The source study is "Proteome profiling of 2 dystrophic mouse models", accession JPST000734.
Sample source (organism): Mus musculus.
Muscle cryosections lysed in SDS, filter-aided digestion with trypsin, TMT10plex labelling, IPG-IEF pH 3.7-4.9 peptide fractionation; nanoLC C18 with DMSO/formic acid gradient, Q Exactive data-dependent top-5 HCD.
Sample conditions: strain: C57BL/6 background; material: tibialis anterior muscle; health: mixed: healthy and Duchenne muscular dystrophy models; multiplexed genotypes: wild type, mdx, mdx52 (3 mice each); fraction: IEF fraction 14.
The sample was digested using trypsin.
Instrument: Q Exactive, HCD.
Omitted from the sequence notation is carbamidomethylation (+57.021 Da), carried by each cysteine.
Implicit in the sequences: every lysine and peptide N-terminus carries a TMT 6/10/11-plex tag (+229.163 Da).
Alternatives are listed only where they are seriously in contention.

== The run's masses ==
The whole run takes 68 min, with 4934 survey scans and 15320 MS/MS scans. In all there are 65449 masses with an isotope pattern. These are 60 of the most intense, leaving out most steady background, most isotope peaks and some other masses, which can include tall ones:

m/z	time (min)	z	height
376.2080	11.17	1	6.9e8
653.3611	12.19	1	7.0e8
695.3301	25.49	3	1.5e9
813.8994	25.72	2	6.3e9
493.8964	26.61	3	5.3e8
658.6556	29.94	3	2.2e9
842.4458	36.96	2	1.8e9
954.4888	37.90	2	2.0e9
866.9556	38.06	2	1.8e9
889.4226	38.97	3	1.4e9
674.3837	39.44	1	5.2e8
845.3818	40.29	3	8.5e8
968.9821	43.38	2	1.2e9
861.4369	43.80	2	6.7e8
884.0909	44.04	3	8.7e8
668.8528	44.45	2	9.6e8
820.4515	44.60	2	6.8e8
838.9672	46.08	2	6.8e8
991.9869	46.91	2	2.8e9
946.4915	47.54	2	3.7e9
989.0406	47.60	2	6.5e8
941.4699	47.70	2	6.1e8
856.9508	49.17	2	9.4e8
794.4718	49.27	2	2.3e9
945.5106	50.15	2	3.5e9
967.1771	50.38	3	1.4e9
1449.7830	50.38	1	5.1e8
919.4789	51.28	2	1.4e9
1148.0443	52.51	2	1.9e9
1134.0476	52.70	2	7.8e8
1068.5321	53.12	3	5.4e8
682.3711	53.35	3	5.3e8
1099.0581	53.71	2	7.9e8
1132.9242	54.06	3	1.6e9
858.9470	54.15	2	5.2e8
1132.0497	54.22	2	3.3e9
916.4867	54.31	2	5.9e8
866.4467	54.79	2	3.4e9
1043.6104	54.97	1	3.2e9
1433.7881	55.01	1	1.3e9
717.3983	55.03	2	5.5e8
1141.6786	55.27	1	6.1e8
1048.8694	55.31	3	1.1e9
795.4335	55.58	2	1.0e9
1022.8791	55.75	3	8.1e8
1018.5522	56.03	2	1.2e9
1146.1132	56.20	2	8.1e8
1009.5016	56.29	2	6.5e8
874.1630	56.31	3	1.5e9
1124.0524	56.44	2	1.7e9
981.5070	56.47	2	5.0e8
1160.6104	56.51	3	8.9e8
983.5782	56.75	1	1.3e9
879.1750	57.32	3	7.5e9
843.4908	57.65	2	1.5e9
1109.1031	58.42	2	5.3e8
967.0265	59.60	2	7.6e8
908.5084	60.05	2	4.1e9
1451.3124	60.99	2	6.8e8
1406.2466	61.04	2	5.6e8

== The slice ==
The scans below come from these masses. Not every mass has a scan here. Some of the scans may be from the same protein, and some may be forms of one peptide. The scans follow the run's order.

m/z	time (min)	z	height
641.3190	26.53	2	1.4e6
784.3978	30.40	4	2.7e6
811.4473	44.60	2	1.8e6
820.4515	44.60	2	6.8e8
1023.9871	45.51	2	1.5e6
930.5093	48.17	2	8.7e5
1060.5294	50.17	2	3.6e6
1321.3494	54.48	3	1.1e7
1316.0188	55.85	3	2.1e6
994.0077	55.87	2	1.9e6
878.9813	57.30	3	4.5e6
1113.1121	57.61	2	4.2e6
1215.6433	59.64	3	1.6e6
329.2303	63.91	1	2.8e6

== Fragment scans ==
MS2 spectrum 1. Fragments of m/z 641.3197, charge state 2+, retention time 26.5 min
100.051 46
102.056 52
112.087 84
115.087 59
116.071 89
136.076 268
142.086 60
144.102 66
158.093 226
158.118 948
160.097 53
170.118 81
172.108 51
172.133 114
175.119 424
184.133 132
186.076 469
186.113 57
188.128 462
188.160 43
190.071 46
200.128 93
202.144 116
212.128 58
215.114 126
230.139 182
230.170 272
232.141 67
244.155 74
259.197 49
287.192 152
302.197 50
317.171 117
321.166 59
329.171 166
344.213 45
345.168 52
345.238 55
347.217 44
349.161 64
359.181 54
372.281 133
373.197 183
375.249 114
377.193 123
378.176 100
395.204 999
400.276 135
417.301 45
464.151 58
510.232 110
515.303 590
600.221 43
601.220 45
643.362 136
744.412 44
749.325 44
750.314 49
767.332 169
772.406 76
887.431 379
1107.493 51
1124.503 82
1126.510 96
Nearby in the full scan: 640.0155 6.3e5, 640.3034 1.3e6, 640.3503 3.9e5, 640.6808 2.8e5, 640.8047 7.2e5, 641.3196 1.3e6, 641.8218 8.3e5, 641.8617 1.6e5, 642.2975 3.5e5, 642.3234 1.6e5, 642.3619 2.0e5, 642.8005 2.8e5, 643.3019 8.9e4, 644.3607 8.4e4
Fragment annotation: 175.119 (y1), 232.141 (y2), 395.204 (y3), 510.232 (y4), 767.332 (y6), 287.192 (b1), 400.276 (b2), 515.303 (b3), 643.362 (b4), 772.406 (b5), 887.431 (b6), 158.093 (y1-NH3), 215.114 (y2-NH3), 377.193 (y3-H2O), 378.176 (y3-NH3), 749.325 (y6-H2O), 259.197 (a1), 372.281 (a2), 744.412 (a5), 102.056 (imm. E), 112.087 (imm. R-NH3), 136.076 (imm. Y), 230.170 (intact tag)
Plausible peptides: {"GLDQEDYGR": "99%"}
From: Tight junction protein 2 (Tjp2, Q9Z0U1)

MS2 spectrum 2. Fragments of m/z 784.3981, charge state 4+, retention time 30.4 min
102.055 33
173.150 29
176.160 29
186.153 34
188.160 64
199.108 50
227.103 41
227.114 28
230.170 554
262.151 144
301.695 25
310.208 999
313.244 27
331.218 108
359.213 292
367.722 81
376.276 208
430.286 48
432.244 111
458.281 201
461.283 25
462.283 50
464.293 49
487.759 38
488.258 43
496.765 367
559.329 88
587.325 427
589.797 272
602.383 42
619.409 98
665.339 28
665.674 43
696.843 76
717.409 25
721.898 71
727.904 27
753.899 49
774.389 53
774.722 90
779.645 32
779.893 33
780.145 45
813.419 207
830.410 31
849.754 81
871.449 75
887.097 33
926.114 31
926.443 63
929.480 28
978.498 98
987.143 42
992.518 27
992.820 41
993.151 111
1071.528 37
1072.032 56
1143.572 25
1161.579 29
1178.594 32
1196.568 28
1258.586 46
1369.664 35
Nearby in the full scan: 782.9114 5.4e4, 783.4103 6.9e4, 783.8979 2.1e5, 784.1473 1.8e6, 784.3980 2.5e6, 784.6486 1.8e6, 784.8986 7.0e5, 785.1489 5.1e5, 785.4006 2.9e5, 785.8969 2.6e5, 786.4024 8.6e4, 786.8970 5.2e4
Fragment annotation: 376.276 (y1), 619.409 (y3), 310.208 (y3++), 367.722 (y4++), 432.244 (y5++), 992.518 (y6), 496.765 (y6++), 1178.594 (y8), 589.797 (y8++), 696.843 (y10++), 665.339 (y13+++), 774.389 (y16+++), 849.754 (y18+++), 359.213 (b1), 458.281 (b2), 587.325 (b3), 813.419 (b5), 871.449 (b11++), 978.498 (b13++), 1071.528 (b15++), 602.383 (y3-NH3), 301.695 (y3-NH3++), 717.409 (y4-NH3), 487.759 (y6-H2O++), 331.218 (a1), 430.286 (a2), 559.329 (a3), 779.645 (precursor-H2O++++), 779.893 (precursor-NH3++++), 199.108 (internal PT), 227.103 (internal EP), 929.480 (internal PTEEKD), 102.055 (imm. E), 230.170 (intact tag), 488.258 (y6-H2O++ isotope), 665.674 (y13+++ isotope), 774.722 (y16+++ isotope), 780.145 (precursor-NH3++++ isotope), 1072.032 (b15++ isotope)
Plausible peptides: {"EVEPEPTEEKDVDADEEDSRK with an M+1 precursor": "99%"}
From: Eukaryotic translation initiation factor 2 subunit 2 (Eif2s2, Q99L45)

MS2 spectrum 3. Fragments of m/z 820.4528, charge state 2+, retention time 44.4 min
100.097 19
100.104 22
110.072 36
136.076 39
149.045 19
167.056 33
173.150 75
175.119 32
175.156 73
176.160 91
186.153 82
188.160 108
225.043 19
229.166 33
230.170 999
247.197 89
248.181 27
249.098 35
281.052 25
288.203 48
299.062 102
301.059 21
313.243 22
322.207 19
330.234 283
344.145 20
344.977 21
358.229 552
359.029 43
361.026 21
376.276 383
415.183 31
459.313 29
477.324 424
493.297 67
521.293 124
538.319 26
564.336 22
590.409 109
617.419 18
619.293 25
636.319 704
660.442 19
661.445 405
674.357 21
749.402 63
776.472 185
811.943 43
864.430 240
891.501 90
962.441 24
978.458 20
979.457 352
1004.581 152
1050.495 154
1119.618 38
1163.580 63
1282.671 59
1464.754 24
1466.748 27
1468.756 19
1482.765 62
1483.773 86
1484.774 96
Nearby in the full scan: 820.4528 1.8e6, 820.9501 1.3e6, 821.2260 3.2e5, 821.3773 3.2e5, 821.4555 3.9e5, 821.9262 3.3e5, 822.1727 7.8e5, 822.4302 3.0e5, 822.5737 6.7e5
Fragment annotation: 376.276 (y1), 477.324 (y2), 590.409 (y3), 661.445 (y4), 776.472 (y5), 891.501 (y6), 1004.581 (y7), 1119.618 (y8), 1282.671 (y9), 358.229 (b1), 521.293 (b2), 636.319 (b3), 749.402 (b4), 864.430 (b5), 979.457 (b6), 1050.495 (b7), 1163.580 (b8), 459.313 (y2-H2O), 619.293 (b3-NH3), 330.234 (a1), 493.297 (a2), 811.943 (precursor-NH3++), 344.145 (internal DID), 415.183 (internal IDDA), 136.076 (imm. Y), 230.170 (intact tag)
Plausible peptides: {"QYDIDDAITK": "99%"}
From: Plectin (Plec, Q9QXS1)

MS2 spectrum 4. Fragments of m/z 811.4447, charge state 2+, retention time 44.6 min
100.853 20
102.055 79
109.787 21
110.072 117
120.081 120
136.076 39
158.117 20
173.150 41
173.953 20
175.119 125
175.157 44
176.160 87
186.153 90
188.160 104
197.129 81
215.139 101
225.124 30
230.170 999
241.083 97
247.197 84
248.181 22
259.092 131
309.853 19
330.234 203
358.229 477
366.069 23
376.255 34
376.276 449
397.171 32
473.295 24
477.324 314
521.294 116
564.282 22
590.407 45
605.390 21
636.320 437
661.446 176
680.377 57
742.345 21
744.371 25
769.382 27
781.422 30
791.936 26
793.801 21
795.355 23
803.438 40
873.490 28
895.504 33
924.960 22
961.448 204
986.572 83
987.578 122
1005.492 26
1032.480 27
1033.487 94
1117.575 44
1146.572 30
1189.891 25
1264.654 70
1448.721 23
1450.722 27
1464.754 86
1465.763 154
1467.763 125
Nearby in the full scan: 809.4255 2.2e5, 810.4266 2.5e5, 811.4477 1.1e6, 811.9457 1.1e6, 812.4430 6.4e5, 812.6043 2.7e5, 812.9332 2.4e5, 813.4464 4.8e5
Fragment annotation: 376.276 (y1), 477.324 (y2), 590.407 (y3), 661.446 (y4), 873.490 (y6), 986.572 (y7), 1264.654 (y9), 358.229 (b1), 521.294 (b2), 636.320 (b3), 961.448 (b6), 1032.480 (b7), 330.234 (a1), 197.129 (internal IT-H2O), 215.139 (internal IT), 397.171 (internal ID[Dehydrated]DA), 136.076 (imm. Y), 230.170 (intact tag)
Plausible peptides: {"QYDID[Dehydrated]DAITK": "50%", "QYDIDD[Dehydrated]AITK": "40%"}
From: Plectin (Plec, Q9QXS1)

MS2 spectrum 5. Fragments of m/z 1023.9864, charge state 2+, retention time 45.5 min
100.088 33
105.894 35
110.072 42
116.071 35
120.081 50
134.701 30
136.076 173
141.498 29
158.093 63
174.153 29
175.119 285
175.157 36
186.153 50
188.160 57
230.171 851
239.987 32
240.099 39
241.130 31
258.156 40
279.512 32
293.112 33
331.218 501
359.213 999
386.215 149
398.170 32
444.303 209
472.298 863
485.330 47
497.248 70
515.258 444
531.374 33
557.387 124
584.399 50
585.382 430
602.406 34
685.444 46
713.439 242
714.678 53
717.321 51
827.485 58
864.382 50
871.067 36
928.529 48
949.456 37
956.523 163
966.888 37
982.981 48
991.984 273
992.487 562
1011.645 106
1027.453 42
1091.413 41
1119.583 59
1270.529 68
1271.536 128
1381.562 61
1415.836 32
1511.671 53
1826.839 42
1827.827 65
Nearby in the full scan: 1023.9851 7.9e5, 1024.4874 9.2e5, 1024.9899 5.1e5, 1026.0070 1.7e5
Fragment annotation: 175.119 (y1), 359.213 (b1), 472.298 (b2), 585.382 (b3), 713.439 (b4), 827.485 (b6), 956.523 (b7), 1119.583 (b8), 158.093 (y1-NH3), 258.156 (y2-CH4SO), 386.215 (y3-CH4SO), 515.258 (y4-CH4SO), 717.321 (y6-CH4SO), 864.382 (y7-CH4SO), 1027.453 (y8-CH4SO), 1270.529 (y11-CH4SO), 1511.671 (y13-CH4SO), 331.218 (a1), 444.303 (a2), 557.387 (a3), 685.444 (a4), 928.529 (a7), 991.984 (precursor-CH4SO++), 293.112 (internal EY), 398.170 (internal YFS), 120.081 (imm. F), 136.076 (imm. Y), 230.171 (intact tag), 992.487 (precursor-CH4SO++ isotope)
Plausible peptides: {"ELIQGGEYFSDEQM[Oxidation]R": "99%"}
From: Coiled-coil domain-containing protein 97 (Ccdc97, Q9DBT3)

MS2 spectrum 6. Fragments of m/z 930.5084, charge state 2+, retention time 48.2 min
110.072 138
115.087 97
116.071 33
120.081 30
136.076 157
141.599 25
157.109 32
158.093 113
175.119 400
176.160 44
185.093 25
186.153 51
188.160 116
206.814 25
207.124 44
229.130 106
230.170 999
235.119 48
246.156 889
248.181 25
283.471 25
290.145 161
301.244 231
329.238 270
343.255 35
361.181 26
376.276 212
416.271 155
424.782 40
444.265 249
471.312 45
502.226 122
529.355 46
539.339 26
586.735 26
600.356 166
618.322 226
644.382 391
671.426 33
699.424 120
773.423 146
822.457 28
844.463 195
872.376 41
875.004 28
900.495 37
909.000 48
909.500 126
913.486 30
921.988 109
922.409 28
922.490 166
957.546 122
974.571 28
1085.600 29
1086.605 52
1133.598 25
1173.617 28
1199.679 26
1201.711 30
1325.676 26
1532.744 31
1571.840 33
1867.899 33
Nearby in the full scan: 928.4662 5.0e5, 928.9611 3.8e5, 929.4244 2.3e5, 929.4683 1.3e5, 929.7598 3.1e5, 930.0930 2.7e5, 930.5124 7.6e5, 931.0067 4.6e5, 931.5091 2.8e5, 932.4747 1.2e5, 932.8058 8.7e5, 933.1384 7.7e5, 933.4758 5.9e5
Fragment annotation: 175.119 (y1), 246.156 (y2), 361.181 (y3), 618.322 (y6), 1086.605 (y10), 329.238 (b1), 416.271 (b2), 529.355 (b3), 644.382 (b4), 773.423 (b5), 844.463 (b6), 957.546 (b7), 1085.600 (b8), 157.109 (y1-H2O), 158.093 (y1-NH3), 229.130 (y2-NH3), 301.244 (a1), 230.170 (intact tag)
Plausible peptides: {"VSLDEALQRGTVDAR with an M+1 precursor": "70%", "VSLDEALQ[Deamidated]RGTVDAR": "20%"}
From: Plectin (Plec, Q9QXS1)

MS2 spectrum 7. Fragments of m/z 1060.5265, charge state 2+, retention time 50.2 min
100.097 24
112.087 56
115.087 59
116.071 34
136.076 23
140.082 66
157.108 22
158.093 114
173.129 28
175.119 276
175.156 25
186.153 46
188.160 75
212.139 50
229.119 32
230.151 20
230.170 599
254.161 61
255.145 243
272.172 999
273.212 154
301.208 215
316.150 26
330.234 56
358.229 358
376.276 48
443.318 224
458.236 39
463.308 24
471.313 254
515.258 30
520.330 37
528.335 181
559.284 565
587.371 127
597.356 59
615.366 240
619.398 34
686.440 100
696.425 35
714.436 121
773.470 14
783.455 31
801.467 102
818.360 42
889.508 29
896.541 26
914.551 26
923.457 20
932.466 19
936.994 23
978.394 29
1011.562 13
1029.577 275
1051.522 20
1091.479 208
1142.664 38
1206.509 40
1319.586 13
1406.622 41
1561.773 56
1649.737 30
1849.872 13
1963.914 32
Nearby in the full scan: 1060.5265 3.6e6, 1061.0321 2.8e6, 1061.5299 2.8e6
Fragment annotation: 175.119 (y1), 272.172 (y2), 458.236 (y4), 559.284 (y5), 818.360 (y8), 978.394 (y9), 1091.479 (y10), 1206.509 (y11), 1319.586 (y12), 1406.622 (y13), 1649.737 (y16), 301.208 (b1), 358.229 (b2), 471.313 (b3), 528.335 (b4), 615.366 (b5), 714.436 (b6), 801.467 (b7), 914.551 (b8), 1029.577 (b9), 1142.664 (b10), 1561.773 (b14), 157.108 (y1-H2O), 158.093 (y1-NH3), 254.161 (y2-H2O), 255.145 (y2-NH3), 597.356 (b5-H2O), 696.425 (b6-H2O), 783.455 (b7-H2O), 896.541 (b8-H2O), 1011.562 (b9-H2O), 273.212 (a1), 330.234 (a2), 443.318 (a3), 587.371 (a5), 686.440 (a6), 773.470 (a7), 1051.522 (precursor-H2O++), 229.119 (internal LD), 316.150 (internal SLD), 112.087 (imm. R-NH3), 230.170 (intact tag)
Plausible peptides: {"AGLGSVSLDLCSGDTGEPR": "99%"}
From: eEF1A lysine and N-terminal methyltransferase (Mettl13, Q91YR5)

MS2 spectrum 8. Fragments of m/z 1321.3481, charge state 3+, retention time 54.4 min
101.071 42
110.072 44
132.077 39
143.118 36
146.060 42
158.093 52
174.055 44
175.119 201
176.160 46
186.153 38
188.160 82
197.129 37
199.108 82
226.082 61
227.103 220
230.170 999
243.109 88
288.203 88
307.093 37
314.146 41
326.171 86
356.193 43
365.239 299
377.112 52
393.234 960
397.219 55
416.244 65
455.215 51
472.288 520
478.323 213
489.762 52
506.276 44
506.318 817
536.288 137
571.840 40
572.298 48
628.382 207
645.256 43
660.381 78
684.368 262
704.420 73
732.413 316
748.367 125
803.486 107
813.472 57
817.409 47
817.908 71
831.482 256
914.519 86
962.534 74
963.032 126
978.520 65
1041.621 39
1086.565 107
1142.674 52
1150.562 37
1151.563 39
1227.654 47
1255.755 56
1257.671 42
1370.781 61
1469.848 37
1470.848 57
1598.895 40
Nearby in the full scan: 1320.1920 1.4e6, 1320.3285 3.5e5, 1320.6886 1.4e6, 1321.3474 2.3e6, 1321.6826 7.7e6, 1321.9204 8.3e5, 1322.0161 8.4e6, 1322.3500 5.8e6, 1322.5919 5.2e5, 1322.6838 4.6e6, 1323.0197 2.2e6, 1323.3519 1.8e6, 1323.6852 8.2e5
Fragment annotation: 175.119 (y1), 288.203 (y2), 536.288 (y4), 748.367 (y6), 660.381 (y9++), 393.234 (b1), 506.318 (b2), 732.413 (b4), 831.482 (b5), 978.520 (b6), 1150.562 (b8), 158.093 (y1-NH3), 472.288 (y4-CH4SO), 684.368 (y6-CH4SO), 1041.621 (y7-CH4SO), 1142.674 (y8-CH4SO), 1255.755 (y9-CH4SO), 628.382 (y9-CH4SO++), 1370.781 (y10-CH4SO), 1469.848 (y11-CH4SO), 1598.895 (y12-CH4SO), 813.472 (b5-H2O), 914.519 (b6-CH4SO), 1086.565 (b8-CH4SO), 365.239 (a1), 478.323 (a2), 704.420 (a4), 803.486 (a5), 199.108 (internal PE-CO), 227.103 (internal PE), 243.109 (internal NQ), 314.146 (internal ANQ), 326.171 (internal PEV), 356.193 (internal NQI), 377.112 (internal M[Oxidation]GDG), 455.215 (internal PEVE), 645.256 (internal PEVM[Oxidation]GD), 101.071 (imm. Q), 230.170 (intact tag), 1151.563 (b8 isotope), 1470.848 (y11-CH4SO isotope)
Plausible peptides: {"YLPEVM[Oxidation]GDGLANQINNPEVEVDITKPDM[Oxidation]TIR": "90%"}
From: Glypican-1 (Gpc1, Q9QZF2)

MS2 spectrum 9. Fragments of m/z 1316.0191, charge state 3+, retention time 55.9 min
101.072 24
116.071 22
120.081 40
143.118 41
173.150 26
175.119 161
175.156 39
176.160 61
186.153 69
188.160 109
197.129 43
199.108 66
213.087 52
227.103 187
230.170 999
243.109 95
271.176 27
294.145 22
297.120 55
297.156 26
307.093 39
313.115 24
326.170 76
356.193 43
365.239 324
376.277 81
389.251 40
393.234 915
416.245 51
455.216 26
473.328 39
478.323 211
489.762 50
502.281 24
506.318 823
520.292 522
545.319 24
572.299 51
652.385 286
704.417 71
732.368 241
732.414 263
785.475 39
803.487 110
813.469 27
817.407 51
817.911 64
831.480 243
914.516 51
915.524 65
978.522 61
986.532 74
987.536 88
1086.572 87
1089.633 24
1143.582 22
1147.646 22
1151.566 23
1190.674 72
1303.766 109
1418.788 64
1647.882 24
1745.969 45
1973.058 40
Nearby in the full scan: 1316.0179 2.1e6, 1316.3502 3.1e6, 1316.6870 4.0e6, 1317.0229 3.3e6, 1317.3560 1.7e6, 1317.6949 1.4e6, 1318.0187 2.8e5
Relative to scan 8, this peptide measures about 15.99 Da lighter. The peaks in common include that scan's b1, b2, b4, b5, b6 and y1. Shifted by that mass, divided by the ion's charge: scan 8's y4 to 520.292, y6 to 732.368, y9++ to 652.385.
Fragment annotation: 175.119 (y1), 389.251 (y3), 520.292 (y4), 732.368 (y6), 1089.633 (y7), 545.319 (y7++), 1190.674 (y8), 1303.766 (y9), 652.385 (y9++), 1418.788 (y10), 1745.969 (y13), 986.532 (y15++), 393.234 (b1), 506.318 (b2), 732.414 (b4), 831.480 (b5), 978.522 (b6), 271.176 (y2-NH3), 502.281 (y4-H2O), 813.469 (b5-H2O), 914.516 (b6-CH4SO), 1086.572 (b8-CH4SO), 365.239 (a1), 478.323 (a2), 704.417 (a4), 803.487 (a5), 199.108 (internal PE-CO), 213.087 (internal PD), 227.103 (internal PE), 243.109 (internal NQ), 326.170 (internal PEV), 356.193 (internal NQI), 455.216 (internal PEVE), 101.072 (imm. Q), 230.170 (intact tag)
Plausible peptides: {"YLPEVM[Oxidation]GDGLANQINNPEVEVDITKPDMTIR": "99%"}
From: Glypican-1 (Gpc1, Q9QZF2)

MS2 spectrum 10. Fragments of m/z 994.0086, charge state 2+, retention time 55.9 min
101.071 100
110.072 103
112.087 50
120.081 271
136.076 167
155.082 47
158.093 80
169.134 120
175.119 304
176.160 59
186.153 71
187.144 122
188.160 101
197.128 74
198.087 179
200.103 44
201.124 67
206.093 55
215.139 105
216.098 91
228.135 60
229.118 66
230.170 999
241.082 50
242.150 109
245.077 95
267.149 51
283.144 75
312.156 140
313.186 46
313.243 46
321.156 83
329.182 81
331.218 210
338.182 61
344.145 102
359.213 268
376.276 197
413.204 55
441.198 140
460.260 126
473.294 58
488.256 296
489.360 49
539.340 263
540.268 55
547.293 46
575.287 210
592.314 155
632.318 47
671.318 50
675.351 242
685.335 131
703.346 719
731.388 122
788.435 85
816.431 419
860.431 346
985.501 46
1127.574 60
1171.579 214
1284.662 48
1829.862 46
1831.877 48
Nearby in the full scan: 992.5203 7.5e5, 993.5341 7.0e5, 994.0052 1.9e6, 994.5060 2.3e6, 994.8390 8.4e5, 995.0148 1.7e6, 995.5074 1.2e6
Fragment annotation: 175.119 (y1), 338.182 (y2), 632.318 (y4), 731.388 (y5), 860.431 (y6), 1171.579 (y9), 1284.662 (y10), 359.213 (b1), 488.256 (b2), 575.287 (b3), 703.346 (b4), 816.431 (b5), 1127.574 (b8), 158.093 (y1-NH3), 321.156 (y2-NH3), 685.335 (b4-H2O), 331.218 (a1), 460.260 (a2), 547.293 (a3), 675.351 (a4), 788.435 (a5), 985.501 (precursor-NH3++), 169.134 (internal PV-CO), 197.128 (internal PV), 198.087 (internal SQ-H2O), 201.124 (internal EV-CO), 216.098 (internal SQ), 229.118 (internal EV), 242.150 (internal QI), 245.077 (internal DE), 312.156 (internal PVD), 329.182 (internal SQI), 344.145 (internal VDE), 441.198 (internal PVDE), 540.268 (internal PVDEV), 101.071 (imm. Q), 112.087 (imm. R-NH3), 120.081 (imm. F), 136.076 (imm. Y), 230.170 (intact tag)
Plausible peptides: {"EESQIPVDEVFFYR": "99%"}
From: CCAAT/enhancer-binding protein zeta (Cebpz, P53569)

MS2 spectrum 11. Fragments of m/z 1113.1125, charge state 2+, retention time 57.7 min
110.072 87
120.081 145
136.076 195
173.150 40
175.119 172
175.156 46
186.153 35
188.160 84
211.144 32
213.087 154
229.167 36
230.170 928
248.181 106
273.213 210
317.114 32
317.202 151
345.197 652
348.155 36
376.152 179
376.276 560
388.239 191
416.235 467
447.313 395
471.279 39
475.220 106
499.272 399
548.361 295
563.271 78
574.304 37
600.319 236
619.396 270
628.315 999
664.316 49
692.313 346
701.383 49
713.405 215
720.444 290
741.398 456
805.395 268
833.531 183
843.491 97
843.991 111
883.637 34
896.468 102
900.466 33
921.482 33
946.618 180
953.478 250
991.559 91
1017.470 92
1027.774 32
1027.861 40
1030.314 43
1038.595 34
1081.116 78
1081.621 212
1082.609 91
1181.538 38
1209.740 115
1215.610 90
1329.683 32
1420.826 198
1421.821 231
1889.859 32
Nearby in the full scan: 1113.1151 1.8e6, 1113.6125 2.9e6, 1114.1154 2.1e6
Fragment annotation: 376.276 (y1), 447.313 (y2), 548.361 (y3), 619.396 (y4), 720.444 (y5), 833.531 (y6), 946.618 (y7), 1420.826 (y11), 345.197 (b1), 416.235 (b2), 563.271 (b3), 692.313 (b4), 805.395 (b5), 1017.470 (b7), 499.272 (b3-CH4SO), 628.315 (b4-CH4SO), 741.398 (b5-CH4SO), 953.478 (b7-CH4SO), 1215.610 (b9-CH4SO), 317.202 (a1), 388.239 (a2), 664.316 (a4), 1081.116 (precursor-CH4SO++), 211.144 (internal LP), 213.087 (internal PD), 376.152 (internal PDY), 475.220 (internal PDYV), 701.383 (internal PDYVLL), 136.076 (imm. Y), 230.170 (intact tag), 1421.821 (y11 isotope)
Plausible peptides: {"DAM[Oxidation]ELPDYVLLTATAK": "99%"}
From: Liprin-beta-1 (Ppfibp1, Q8C8U0)

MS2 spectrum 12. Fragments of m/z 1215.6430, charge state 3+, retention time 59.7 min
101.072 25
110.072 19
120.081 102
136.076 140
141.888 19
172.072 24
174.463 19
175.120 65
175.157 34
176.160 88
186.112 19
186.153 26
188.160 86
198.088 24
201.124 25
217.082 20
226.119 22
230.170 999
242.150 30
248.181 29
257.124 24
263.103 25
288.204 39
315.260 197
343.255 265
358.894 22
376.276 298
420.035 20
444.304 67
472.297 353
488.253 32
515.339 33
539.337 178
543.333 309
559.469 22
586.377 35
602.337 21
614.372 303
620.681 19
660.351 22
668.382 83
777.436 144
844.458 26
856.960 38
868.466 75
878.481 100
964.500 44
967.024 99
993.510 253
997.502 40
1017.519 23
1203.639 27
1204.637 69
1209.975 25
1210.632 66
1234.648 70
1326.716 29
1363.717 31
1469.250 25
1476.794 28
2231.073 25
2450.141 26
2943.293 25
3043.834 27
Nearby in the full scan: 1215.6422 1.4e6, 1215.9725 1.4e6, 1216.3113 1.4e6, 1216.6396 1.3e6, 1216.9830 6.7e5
Fragment annotation: 376.276 (y1), 539.337 (y2), 668.382 (y3), 868.466 (y5), 997.502 (y6), 964.500 (y12++), 1326.716 (y18++), 343.255 (b1), 472.297 (b2), 543.333 (b3), 614.372 (b4), 777.436 (b5), 878.481 (b6), 993.510 (b7), 1234.648 (b9), 1203.639 (b17++), 315.260 (a1), 444.304 (a2), 515.339 (a3), 586.377 (a4), 1209.975 (precursor-NH3+++), 217.082 (internal TD), 242.150 (internal LQ), 257.124 (internal QQ), 602.337 (internal EKD), 101.072 (imm. Q), 136.076 (imm. Y), 230.170 (intact tag)
Plausible peptides: {"LEAAYTDLQQILESEKDLEEAEEYK": "99%"}
From: Tubulin-specific chaperone A (Tbca, P48428)

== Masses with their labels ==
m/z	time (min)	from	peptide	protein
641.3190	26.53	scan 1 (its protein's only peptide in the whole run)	GLDQEDYGR	Tjp2 (rests on one peptide)
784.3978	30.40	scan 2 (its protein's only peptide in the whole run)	EVEPEPTEEKDVDADEEDSRK with an M+1 precursor	Eif2s2 (rests on one peptide)
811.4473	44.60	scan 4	QYDID[Dehydrated]DAITK (site uncertain)	Plec
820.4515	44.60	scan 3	QYDIDDAITK	Plec
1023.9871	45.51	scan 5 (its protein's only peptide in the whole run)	ELIQGGEYFSDEQM[Oxidation]R	Ccdc97 (rests on one peptide)
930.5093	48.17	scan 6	VSLDEALQRGTVDAR with an M+1 precursor (uncertain)	Plec
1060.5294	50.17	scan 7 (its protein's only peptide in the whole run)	AGLGSVSLDLCSGDTGEPR	Mettl13 (rests on one peptide)
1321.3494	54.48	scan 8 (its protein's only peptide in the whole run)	YLPEVM[Oxidation]GDGLANQINNPEVEVDITKPDM[Oxidation]TIR	Gpc1 (rests on one peptide)
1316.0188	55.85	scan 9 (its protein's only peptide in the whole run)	YLPEVM[Oxidation]GDGLANQINNPEVEVDITKPDMTIR	Gpc1 (rests on one peptide)
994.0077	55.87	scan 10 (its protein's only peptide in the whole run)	EESQIPVDEVFFYR	Cebpz (rests on one peptide)
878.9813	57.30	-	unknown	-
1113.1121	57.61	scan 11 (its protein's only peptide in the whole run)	DAM[Oxidation]ELPDYVLLTATAK	Ppfibp1 (rests on one peptide)
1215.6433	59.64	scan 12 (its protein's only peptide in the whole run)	LEAAYTDLQQILESEKDLEEAEEYK	Tbca (rests on one peptide)
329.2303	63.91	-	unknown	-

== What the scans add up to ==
- Scans 3, 4 and 6: 2 peptides of Plectin (Plec, Q9QXS1). These scans cover residues 4346-4355 and 4550-4564 of its 4691 residues.